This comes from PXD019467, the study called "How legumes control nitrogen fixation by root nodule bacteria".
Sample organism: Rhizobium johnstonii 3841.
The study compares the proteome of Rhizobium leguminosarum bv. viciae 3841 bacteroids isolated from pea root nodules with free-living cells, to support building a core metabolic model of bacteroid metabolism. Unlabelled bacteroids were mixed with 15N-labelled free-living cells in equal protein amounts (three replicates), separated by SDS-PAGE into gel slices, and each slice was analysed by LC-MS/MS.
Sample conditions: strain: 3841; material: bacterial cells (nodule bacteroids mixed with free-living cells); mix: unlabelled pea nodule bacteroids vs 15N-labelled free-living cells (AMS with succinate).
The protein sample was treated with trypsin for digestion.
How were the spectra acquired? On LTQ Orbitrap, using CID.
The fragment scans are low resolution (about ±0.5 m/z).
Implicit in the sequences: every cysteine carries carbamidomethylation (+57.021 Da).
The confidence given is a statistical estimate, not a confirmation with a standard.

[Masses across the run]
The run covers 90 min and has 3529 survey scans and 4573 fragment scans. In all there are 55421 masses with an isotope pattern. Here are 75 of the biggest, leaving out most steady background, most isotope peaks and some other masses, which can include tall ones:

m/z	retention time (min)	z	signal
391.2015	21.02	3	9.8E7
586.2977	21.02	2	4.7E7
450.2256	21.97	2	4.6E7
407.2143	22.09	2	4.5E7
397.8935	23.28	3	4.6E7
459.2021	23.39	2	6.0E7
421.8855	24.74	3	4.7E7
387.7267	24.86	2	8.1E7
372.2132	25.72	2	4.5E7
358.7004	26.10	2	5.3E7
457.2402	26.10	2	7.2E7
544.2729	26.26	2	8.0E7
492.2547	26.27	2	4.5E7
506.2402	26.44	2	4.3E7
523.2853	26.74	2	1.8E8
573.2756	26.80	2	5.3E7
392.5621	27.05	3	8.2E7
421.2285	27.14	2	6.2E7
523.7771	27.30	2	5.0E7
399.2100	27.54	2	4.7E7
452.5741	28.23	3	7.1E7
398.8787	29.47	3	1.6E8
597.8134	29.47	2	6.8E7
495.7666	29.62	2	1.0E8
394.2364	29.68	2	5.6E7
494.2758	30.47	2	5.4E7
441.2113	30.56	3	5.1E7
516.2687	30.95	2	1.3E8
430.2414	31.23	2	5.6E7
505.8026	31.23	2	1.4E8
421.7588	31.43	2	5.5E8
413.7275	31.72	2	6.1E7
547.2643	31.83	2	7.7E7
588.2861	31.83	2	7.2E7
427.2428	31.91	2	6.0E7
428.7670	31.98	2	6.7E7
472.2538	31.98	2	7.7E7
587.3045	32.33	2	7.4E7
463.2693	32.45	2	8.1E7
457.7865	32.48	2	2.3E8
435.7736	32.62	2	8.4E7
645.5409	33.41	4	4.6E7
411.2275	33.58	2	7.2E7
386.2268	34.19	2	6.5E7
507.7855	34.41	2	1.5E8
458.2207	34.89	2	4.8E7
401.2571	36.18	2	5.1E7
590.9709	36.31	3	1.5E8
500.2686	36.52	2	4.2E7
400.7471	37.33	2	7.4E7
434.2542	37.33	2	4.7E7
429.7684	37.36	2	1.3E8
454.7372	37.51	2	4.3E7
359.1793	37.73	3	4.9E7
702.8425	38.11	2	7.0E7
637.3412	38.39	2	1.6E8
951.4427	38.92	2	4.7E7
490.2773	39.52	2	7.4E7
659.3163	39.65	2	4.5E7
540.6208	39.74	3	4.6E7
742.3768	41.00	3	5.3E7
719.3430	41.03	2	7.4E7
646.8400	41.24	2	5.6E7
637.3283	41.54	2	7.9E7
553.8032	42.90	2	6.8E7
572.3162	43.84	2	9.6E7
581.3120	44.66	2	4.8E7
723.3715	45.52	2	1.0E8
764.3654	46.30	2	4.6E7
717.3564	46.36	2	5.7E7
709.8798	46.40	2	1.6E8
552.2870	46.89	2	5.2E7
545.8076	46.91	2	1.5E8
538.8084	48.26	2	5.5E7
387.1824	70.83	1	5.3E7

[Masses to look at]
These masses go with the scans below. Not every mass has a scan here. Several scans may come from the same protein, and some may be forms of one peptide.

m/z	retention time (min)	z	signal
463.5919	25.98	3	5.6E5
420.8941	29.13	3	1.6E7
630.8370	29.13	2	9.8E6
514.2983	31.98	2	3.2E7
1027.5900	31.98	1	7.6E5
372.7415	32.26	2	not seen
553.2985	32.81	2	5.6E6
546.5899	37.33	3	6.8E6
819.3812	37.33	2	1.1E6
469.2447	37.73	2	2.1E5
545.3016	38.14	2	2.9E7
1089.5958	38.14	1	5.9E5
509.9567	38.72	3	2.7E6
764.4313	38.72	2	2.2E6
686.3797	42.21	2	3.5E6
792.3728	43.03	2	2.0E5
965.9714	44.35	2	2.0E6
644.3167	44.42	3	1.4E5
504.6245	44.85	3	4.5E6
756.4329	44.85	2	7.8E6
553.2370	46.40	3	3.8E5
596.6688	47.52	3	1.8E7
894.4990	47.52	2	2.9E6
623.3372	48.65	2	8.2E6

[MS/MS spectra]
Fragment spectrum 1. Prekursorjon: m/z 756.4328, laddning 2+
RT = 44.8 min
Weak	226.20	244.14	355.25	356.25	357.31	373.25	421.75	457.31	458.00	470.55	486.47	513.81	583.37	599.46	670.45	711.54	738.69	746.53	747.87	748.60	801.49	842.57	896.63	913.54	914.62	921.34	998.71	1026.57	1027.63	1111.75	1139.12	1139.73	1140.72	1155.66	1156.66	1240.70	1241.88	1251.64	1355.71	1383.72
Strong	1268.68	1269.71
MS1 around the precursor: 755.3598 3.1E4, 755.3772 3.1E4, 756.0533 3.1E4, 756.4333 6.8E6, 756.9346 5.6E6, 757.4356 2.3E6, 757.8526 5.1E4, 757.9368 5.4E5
Assigned peaks: 1268.68 is b11+ | 1269.71 is b11+ isotope | 1139.73 is b10+ | 1026.57 is b9+ | 913.54 is b8+ | 244.14 is y2+ | 355.25 is y3-H2O+ | 1140.72 is b10+ isotope | 1027.63 is b9+ isotope | 711.54 is b6+ | 457.31 is b8++ | 842.57 is b7+ | 1240.70 is a11+ | 226.20 is y2-H2O+ | 1251.64 is b11-NH3+ | 513.81 is b9++ | 914.62 is b8+ isotope | 1155.66 is y10+ | 1111.75 is a10+ | 583.37 is b5+ | 599.46 is y5+ | 1156.66 is y10+ isotope | 373.25 is y3+
Proposed sequence: RAEILQMALLEPK [0.99]
Source protein: ATP-binding component of ABC transporter (sufC, Q1MG55)

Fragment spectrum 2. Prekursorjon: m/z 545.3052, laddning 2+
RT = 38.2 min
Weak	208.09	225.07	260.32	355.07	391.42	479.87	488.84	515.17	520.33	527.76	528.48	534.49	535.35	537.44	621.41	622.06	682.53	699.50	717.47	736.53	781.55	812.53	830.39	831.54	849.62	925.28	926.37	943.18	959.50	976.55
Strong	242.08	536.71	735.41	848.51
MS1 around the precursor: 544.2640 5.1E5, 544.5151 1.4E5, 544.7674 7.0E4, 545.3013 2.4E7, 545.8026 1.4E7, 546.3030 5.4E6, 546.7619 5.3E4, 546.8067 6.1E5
Assigned peaks: 848.51 is y7+ | 536.71 is parent-H2O++ | 242.08 is b2+ | 735.41 is y6+ | 849.62 is y7+ isotope | 225.07 is b2-NH3+ | 479.87 is y8-H2O++ | 355.07 is b3+ | 736.53 is y6+ isotope | 621.41 is y5+ | 488.84 is y8++ | 391.42 is y3+ | 926.37 is b8-NH3+ | 699.50 is b6+ | 260.32 is y2+
Proposed sequence: LQINTEMLK [0.99]
Source protein: ATP-binding component of ABC transporter (sufC, Q1MG55)

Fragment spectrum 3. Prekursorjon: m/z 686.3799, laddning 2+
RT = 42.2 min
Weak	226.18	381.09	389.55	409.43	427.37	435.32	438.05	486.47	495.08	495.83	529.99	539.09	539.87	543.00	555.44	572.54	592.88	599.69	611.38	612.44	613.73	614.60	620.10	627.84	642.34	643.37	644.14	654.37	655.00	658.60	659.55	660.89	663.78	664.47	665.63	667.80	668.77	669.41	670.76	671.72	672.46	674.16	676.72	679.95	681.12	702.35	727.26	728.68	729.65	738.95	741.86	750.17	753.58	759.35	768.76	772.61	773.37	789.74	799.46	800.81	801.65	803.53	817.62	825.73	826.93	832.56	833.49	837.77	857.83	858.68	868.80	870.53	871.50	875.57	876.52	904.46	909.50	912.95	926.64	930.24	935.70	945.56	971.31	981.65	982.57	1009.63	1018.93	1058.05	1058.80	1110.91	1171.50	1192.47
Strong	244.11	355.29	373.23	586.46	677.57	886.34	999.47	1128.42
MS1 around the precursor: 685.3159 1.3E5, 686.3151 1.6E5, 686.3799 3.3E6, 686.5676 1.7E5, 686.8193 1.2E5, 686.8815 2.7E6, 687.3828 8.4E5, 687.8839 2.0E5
Compared with scan 1, this peptide measures about 140.11 Da lighter. The peaks in common include scan 1's y2+ and y3+. Shifted by that mass: scan 1's b7+ to 702.35 (b6+ here), b8+ to 773.37 (b7+ here), b9+ to 886.34 (b8+ here), b10+ to 999.47 (b9+ here), b11+ to 1128.42 (b10+ here).
Assigned peaks: 999.47 is b9+ | 1128.42 is b10+ | 355.29 is y3-H2O+ | 373.23 is y3+ | 886.34 is b8+ | 244.11 is y2+ | 586.46 is y10++ | 677.57 is parent-H2O++ | 945.56 is y8+ | 486.47 is y4+ | 1058.80 is y9+ | 799.46 is y7-H2O+ | 981.65 is b9-H2O+ | 773.37 is b7+ | 702.35 is b6+ | 555.44 is b5+ | 427.37 is b4+ | 226.18 is y2-H2O+
Proposed sequence: AEILQM(+15.99)ALLEPK [0.99]
Source protein: ATP-binding component of ABC transporter (sufC, Q1MG55)

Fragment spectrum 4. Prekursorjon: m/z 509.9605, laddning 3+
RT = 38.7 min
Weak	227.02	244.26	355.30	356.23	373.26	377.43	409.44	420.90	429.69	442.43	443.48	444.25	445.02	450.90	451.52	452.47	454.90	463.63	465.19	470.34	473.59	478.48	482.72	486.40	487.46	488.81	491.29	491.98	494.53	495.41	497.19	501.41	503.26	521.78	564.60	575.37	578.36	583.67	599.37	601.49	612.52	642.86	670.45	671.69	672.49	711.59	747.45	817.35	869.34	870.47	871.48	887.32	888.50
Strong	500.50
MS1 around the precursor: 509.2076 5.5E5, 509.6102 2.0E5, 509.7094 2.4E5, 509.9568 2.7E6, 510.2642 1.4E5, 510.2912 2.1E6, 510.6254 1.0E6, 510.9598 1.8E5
Relative to scan 1, this peptide measures about 16.01 Da heavier. The peaks in common include scan 1's y2+, y3+ and y5+.
Assigned peaks: 442.43 is a4+ | 578.36 is b10++ | 642.86 is b11++ | 373.26 is y3+ | 429.69 is b7++ | 670.45 is y6+ | 486.40 is y4+ | 817.35 is y7+ | 244.26 is y2+ | 470.34 is b4+ | 599.37 is y5+
Proposed sequence: RAEILQM(+15.99)ALLEPK [0.99]
Source protein: ATP-binding component of ABC transporter (sufC, Q1MG55)

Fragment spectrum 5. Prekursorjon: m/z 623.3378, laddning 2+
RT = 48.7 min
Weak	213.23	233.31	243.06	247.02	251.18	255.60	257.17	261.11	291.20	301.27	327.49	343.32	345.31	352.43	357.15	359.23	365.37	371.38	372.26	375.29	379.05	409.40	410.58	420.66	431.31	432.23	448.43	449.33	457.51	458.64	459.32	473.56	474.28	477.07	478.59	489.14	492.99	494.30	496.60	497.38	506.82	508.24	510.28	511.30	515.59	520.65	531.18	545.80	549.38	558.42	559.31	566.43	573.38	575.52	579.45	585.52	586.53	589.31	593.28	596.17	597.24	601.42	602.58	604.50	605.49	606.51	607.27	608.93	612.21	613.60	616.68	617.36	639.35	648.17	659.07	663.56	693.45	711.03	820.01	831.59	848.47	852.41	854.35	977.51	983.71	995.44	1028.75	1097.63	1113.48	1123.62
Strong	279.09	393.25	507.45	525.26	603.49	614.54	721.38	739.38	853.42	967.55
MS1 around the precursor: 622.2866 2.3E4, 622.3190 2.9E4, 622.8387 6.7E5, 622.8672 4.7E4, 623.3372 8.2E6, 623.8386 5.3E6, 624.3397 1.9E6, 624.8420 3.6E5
Assigned peaks: none made
Proposed sequence: no confident match

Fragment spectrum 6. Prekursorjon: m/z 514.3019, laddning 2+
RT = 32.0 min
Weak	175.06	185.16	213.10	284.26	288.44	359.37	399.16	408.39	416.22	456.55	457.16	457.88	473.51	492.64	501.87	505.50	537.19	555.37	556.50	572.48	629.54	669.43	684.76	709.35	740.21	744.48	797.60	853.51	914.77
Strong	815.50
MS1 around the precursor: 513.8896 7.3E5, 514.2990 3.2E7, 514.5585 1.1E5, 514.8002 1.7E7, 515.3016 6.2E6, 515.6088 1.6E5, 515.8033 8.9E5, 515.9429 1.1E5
Assigned peaks: 815.50 is y8+ | 213.10 is b2+ | 744.48 is y7+ | 473.51 is y4+ | 629.54 is y6+ | 185.16 is a2+ | 505.50 is parent-H2O++ | 399.16 is b4+ | 359.37 is y3+ | 288.44 is y2+ | 408.39 is y8++ | 572.48 is y5+ | 853.51 is b9+ | 797.60 is y8-H2O+ | 284.26 is b3+ | 669.43 is b7+
Proposed sequence: IVADGVNALR [0.99]
Source protein: ATP-binding component of ABC transporter (sufC, Q1MG55)

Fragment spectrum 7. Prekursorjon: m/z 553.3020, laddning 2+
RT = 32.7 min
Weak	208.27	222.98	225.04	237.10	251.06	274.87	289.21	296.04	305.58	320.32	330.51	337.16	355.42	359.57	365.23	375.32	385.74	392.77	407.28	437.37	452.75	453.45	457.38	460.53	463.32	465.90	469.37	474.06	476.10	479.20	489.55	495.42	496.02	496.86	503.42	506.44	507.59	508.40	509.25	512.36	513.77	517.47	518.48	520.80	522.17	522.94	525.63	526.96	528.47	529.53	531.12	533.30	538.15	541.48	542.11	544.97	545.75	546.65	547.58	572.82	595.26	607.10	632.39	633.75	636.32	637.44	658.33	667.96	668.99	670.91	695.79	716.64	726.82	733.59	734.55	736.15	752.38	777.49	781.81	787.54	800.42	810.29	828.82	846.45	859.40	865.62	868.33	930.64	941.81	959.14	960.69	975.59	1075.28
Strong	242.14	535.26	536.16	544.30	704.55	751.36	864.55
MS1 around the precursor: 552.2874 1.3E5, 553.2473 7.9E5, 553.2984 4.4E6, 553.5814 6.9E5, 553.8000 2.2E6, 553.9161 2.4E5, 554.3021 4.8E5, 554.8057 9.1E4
Against scan 2, the neutral mass is about 15.99 Da heavier. The peaks in common include that scan's b2+ and b3+. Shifted by that mass, divided by the ion's charge: that scan's y3+ to 407.28, y6+ to 751.36, y7+ to 864.55, y8++ to 496.86.
Assigned peaks: 864.55 is y7+ | 544.30 is parent-H2O++ | 751.36 is y6+ | 242.14 is b2+ | 536.16 is y4+ | 496.86 is y8++ | 407.28 is y3+ | 225.04 is b2-NH3+ | 355.42 is b3+ | 469.37 is b4+ | 865.62 is y7+ isotope | 752.38 is y6+ isotope
Proposed sequence: LQINTEM(+15.99)LK [0.99]
Source protein: ATP-binding component of ABC transporter (sufC, Q1MG55)

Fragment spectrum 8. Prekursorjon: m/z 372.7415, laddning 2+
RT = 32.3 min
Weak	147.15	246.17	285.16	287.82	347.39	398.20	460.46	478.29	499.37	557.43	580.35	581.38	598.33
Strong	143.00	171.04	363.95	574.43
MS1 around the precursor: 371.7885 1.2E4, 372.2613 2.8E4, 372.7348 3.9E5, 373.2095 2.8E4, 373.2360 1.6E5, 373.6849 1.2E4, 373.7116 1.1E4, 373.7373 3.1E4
Assigned peaks: 574.43 is y5+ | 363.95 is parent-H2O++ | 171.04 is b2+ | 143.00 is a2+ | 460.46 is y4+ | 347.39 is y3+ | 580.35 is b6-H2O+ | 598.33 is b6+ | 398.20 is b4+ | 147.15 is y1+ | 285.16 is b3+ | 246.17 is y2+ | 499.37 is b5+
Proposed sequence: GLNLTVK [0.90]
Source protein: ATP-binding component of ABC transporter (sufC, Q1MG55)

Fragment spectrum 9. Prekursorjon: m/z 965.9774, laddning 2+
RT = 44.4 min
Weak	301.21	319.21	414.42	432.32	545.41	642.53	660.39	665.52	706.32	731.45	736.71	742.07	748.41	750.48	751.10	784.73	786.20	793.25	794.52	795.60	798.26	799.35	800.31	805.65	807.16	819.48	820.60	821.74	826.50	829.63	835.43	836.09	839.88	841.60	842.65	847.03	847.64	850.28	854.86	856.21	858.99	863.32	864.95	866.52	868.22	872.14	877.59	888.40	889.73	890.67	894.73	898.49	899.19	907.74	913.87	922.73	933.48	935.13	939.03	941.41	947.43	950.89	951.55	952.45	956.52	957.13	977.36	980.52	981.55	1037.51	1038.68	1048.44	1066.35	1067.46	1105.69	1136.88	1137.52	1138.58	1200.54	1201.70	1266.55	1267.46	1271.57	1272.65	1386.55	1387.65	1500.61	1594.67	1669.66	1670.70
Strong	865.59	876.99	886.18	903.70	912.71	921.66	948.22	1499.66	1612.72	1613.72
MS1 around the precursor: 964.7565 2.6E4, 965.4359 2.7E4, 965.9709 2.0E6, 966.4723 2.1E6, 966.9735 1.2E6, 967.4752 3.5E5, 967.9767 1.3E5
Assigned peaks: 921.66 is b18++ | 886.18 is b17++ | 1612.72 is b15+ | 865.59 is b8+ | 1499.66 is b14+ | 876.99 is b17-H2O++ | 1613.72 is b15+ isotope | 794.52 is b7+ | 1066.35 is y11+ | 1137.52 is y12+ | 807.16 is b15++ | 1500.61 is b14+ isotope | 1200.54 is b11+ | 980.52 is b9+ | 1271.57 is b12+ | 957.13 is parent-H2O++ | 1386.55 is b13+ | 866.52 is b8+ isotope | 1037.51 is b10+ | 432.32 is y5+ | 1048.44 is y11-H2O+ | 951.55 is y10+ | 1272.65 is b12+ isotope | 1067.46 is y11+ isotope | 301.21 is y4-H2O+ | 1266.55 is y13+ | 795.60 is b7+ isotope | 1201.70 is b11+ isotope | 731.45 is y8+ | 981.55 is b9+ isotope | 1138.58 is y12+ isotope | 1387.65 is b13+ isotope | 660.39 is y7+ | 933.48 is y10-H2O+ | 1267.46 is y13+ isotope | 1038.68 is b10+ isotope | 545.41 is y6+ | 319.21 is y4+ | 1594.67 is b15-H2O+
Proposed sequence: TLAHELEAN(+0.98)GYADIIGTAA [0.99]
Source protein: ATP-binding component of ABC transporter (sufC, Q1MG55)

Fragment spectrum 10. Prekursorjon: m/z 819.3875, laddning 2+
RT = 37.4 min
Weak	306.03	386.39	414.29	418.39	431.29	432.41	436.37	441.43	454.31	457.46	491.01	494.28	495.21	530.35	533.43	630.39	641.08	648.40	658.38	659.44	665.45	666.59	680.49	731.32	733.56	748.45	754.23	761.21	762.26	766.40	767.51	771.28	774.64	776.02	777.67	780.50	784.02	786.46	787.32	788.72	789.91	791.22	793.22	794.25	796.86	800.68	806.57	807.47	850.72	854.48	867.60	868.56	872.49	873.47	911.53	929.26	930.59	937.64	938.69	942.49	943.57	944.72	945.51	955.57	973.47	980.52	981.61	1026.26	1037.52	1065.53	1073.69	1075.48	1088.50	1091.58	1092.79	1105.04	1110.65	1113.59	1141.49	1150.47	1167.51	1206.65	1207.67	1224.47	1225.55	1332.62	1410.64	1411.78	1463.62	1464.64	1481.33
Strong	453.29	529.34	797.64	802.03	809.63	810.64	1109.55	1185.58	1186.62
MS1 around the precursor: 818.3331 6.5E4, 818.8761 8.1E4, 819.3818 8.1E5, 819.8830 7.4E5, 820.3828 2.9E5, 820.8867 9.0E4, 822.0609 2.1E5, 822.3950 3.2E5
Assigned peaks: 1185.58 is b11+ | 529.34 is b5+ | 1109.55 is y9+ | 453.29 is y3+ | 1186.62 is b11+ isotope | 980.52 is y8+ | 1110.65 is y9+ isotope | 665.45 is y5+ | 658.38 is b6+ | 1091.58 is y9-H2O+ | 1410.64 is y12+ | 867.60 is y7+ | 766.40 is y6+ | 414.29 is b4+ | 530.35 is b5+ isotope | 454.31 is y3+ isotope | 648.40 is y5-NH3+ | 973.47 is b9+ | 1463.62 is b13+ | 771.28 is b7+ | 955.57 is b9-H2O+ | 981.61 is y8+ isotope | 872.49 is b8+ | 1167.51 is b11-H2O+ | 854.48 is b8-H2O+ | 784.02 is y13++ | 1411.78 is y12+ isotope | 666.59 is y5+ isotope | 868.56 is y7+ isotope | 1332.62 is b12+ | 767.51 is y6+ isotope | 873.47 is b8+ isotope | 659.44 is b6+ isotope | 1464.64 is b13+ isotope
Proposed sequence: ARGEDELTTPDFMR [0.99]
Source protein: ATP-binding component of ABC transporter (sufC, Q1MG55)

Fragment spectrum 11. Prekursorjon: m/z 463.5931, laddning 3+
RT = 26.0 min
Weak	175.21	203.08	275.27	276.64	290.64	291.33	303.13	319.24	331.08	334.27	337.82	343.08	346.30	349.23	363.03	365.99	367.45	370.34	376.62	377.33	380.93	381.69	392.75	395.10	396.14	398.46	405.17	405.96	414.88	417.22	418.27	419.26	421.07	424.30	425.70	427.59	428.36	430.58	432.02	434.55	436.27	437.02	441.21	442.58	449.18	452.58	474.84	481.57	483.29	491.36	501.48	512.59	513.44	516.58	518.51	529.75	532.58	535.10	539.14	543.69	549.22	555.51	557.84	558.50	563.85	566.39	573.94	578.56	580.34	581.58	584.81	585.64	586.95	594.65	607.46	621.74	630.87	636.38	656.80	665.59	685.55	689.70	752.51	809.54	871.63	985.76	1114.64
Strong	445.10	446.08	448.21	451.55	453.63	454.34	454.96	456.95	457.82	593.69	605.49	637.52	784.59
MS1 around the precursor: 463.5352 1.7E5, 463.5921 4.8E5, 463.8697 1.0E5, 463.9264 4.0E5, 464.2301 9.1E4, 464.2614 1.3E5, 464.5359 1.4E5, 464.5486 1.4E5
Assigned peaks: 454.34 is y9++ | 637.52 is b6+ | 457.82 is parent-H2O+++ | 605.49 is y6+ | 784.59 is b7+ | 275.27 is y2+ | 319.24 is b6++ | 580.34 is b5+ | 752.51 is y7+ | 518.51 is y5+ | 427.59 is b8-H2O++ | 557.84 is b11++ | 392.75 is b7++ | 809.54 is y8+ | 436.27 is b8++ | 367.45 is b3+ | 871.63 is b8+ | 1114.64 is b11+ | 985.76 is b10+
Proposed sequence: RPLNVGFSGGEKK [0.99]
Source protein: ATP-binding component of ABC transporter (sufC, Q1MG55)

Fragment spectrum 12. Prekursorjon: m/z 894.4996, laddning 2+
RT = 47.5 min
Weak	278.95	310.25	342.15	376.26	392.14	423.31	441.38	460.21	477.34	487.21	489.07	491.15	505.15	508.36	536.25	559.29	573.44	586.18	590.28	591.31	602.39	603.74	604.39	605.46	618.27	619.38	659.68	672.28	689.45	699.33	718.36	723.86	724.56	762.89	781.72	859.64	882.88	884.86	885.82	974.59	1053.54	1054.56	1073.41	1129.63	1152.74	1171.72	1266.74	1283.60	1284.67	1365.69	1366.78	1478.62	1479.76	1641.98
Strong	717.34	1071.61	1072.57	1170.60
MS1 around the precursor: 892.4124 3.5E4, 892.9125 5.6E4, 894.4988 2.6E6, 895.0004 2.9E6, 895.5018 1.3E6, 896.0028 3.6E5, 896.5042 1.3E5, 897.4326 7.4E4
Assigned peaks: 1071.61 is y9+ | 1072.57 is y9+ isotope | 1170.60 is y10+ | 717.34 is b6+ | 1171.72 is y10+ isotope | 618.27 is b5+ | 505.15 is b4+ | 718.36 is b6+ isotope | 1283.60 is y11+ | 1365.69 is b12+ | 423.31 is y3+ | 477.34 is a4+ | 859.64 is y7+ | 1284.67 is y11+ isotope | 590.28 is a5+ | 536.25 is y9++ | 619.38 is b5+ isotope | 1478.62 is b13+ | 1479.76 is b13+ isotope | 1053.54 is y9-H2O+ | 689.45 is a6+ | 1641.98 is b14+ | 699.33 is b6-H2O+ | 1366.78 is b12+ isotope | 1129.63 is b10+
Proposed sequence: LLDYIVPDTVHVLYK [0.99]
Source protein: ATP-binding component of ABC transporter (sufC, Q1MG55)

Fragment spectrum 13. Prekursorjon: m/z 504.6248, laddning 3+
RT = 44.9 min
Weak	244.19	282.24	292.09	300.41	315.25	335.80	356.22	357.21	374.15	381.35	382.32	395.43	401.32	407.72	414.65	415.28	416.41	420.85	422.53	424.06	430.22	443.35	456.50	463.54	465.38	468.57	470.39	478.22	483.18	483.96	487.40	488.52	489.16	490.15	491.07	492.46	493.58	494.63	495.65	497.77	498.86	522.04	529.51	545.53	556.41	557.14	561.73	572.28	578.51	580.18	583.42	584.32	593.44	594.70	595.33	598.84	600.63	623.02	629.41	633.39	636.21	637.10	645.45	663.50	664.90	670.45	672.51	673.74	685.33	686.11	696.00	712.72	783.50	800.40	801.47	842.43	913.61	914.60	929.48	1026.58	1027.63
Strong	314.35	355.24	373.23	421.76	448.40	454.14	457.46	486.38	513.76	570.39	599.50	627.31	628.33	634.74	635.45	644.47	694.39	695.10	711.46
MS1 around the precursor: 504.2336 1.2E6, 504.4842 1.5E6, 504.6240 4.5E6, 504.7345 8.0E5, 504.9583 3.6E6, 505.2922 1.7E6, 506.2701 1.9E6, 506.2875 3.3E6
The same neutral mass as scan 1, at another charge and at about the same time. Recurring here: scan 1's b7+, b8+, b8++, b9+, b9++, y2+, y3+ and y5+.
Assigned peaks: 570.39 is b10++ | 457.46 is b8++ | 373.23 is y3+ | 634.74 is b11++ | 513.76 is b9++ | 486.38 is y4+ | 711.46 is b6+ | 599.50 is y5+ | 421.76 is b7++ | 448.40 is b8-H2O++ | 355.24 is y3-H2O+ | 583.42 is b5+ | 801.47 is y7+ | 670.45 is y6+ | 470.39 is b4+ | 244.19 is y2+ | 913.61 is b8+ | 465.38 is y8++ | 401.32 is y7++ | 456.50 is y8-H2O++ | 1026.58 is b9+ | 335.80 is y6++ | 842.43 is b7+ | 600.63 is y5+ isotope | 578.51 is y10++ | 929.48 is y8+ | 584.32 is b5+ isotope | 1027.63 is b9+ isotope | 487.40 is y4+ isotope | 914.60 is b8+ isotope | 374.15 is y3+ isotope
Proposed sequence: RAEILQMALLEPK [0.99]
Source protein: ATP-binding component of ABC transporter (sufC, Q1MG55)

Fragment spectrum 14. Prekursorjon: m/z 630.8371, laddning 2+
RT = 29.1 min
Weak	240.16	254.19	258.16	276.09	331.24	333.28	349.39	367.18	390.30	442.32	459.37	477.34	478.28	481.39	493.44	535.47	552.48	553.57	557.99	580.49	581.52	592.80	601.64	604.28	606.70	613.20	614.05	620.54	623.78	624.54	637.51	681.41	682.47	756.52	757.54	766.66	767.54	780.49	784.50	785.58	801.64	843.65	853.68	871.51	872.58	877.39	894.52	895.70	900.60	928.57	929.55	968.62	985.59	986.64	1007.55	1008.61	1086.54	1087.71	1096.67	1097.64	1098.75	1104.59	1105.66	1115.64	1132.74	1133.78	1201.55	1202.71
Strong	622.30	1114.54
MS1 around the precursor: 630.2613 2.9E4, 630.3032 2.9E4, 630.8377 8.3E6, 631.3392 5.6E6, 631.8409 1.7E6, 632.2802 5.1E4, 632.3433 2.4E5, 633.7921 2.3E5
Compared with scan 11, this peptide measures about 128.10 Da lighter. The peaks in common include scan 11's b5+, b6+, b7+, b8+, b10+ and b11+. Moved by the same mass: scan 11's y5+ to 390.30 (y4+ here), y6+ to 477.34 (y5+ here), y8+ to 681.41 (y7+ here).
Assigned peaks: 622.30 is parent-H2O++ | 1114.54 is b11+ | 784.50 is b7+ | 1115.64 is b11+ isotope | 1104.59 is y11+ | 985.59 is b10+ | 477.34 is y5+ | 871.51 is b8+ | 681.41 is y7+ | 928.57 is b9+ | 580.49 is b5+ | 390.30 is y4+ | 552.48 is a5+ | 894.52 is y9+ | 481.39 is b4+ | 756.52 is a7+ | 986.64 is b10+ isotope | 1097.64 is b11-NH3+ | 349.39 is b3-H2O+ | 785.58 is b7+ isotope | 637.51 is b6+ | 780.49 is y8+ | 333.28 is y3+ | 1105.66 is y11+ isotope | 254.19 is b2+ | 1007.55 is y10+ | 258.16 is y2-H2O+ | 872.58 is b8+ isotope | 853.68 is b8-H2O+ | 1096.67 is b11-H2O+ | 895.70 is y9+ isotope | 929.55 is b9+ isotope | 682.47 is y7+ isotope | 478.28 is y5+ isotope | 1008.61 is y10+ isotope | 581.52 is b5+ isotope | 1098.75 is b11-NH3+ isotope
Proposed sequence: RPLNVGFSGGEK [0.99]
Source protein: ATP-binding component of ABC transporter (sufC, Q1MG55)

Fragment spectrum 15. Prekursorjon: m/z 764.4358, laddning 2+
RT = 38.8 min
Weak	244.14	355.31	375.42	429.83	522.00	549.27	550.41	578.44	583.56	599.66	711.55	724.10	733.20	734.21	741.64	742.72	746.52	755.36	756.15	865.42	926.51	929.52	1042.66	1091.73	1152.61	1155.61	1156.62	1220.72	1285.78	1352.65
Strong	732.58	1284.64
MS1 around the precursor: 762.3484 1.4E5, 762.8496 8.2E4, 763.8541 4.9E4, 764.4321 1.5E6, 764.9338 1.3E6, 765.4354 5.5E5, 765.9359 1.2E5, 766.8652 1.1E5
Relative to scan 13, the neutral mass is about 16.00 Da heavier. The peaks in common include scan 13's b6+ and y2+. Shifted by that mass: scan 13's b8+ to 929.52, b9+ to 1042.66.
Assigned peaks: 1284.64 is b11+ | 755.36 is parent-H2O++ | 1155.61 is b10+ | 244.14 is y2+ | 1042.66 is b9+ | 355.31 is y3-H2O+ | 711.55 is b6+ | 1285.78 is b11+ isotope | 929.52 is b8+ | 1156.62 is b10+ isotope
Proposed sequence: RAEILQM(+15.99)ALLEPK [0.99]
Source protein: ATP-binding component of ABC transporter (sufC, Q1MG55)

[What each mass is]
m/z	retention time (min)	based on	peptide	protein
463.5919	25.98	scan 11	RPLNVGFSGGEKK	sufC
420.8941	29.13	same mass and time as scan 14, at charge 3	RPLNVGFSGGEK	sufC
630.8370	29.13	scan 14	RPLNVGFSGGEK	sufC
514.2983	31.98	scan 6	IVADGVNALR	sufC
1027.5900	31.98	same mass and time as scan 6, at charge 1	IVADGVNALR	sufC
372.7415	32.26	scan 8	GLNLTVK	sufC
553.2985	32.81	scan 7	LQINTEM(+15.99)LK	sufC
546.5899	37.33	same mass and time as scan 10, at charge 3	ARGEDELTTPDFMR	sufC
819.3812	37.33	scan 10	ARGEDELTTPDFMR	sufC
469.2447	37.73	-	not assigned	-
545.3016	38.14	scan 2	LQINTEMLK	sufC
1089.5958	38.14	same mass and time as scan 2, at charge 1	LQINTEMLK	sufC
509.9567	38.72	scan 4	RAEILQM(+15.99)ALLEPK	sufC
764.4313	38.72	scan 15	RAEILQM(+15.99)ALLEPK	sufC
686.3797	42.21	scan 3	AEILQM(+15.99)ALLEPK	sufC
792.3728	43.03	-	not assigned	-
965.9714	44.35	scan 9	TLAHELEAN(+0.98)GYADIIGTAA	sufC
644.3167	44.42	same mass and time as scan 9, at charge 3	TLAHELEAN(+0.98)GYADIIGTAA	sufC
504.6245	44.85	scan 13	RAEILQMALLEPK	sufC
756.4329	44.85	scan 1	RAEILQMALLEPK	sufC
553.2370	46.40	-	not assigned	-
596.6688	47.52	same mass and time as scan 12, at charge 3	LLDYIVPDTVHVLYK	sufC
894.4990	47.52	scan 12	LLDYIVPDTVHVLYK	sufC
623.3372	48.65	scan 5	not assigned	-

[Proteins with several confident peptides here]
- Scans 1, 2, 3, 4, 6, 7, 8, 9, 10, 11, 12, 13, 14 and 15: 10 peptides of ATP-binding component of ABC transporter (sufC, Q1MG55). These scans cover residues 21-27, 111-124, 133-167, 185-194, 209-223 and 233-251 of its 251 residues.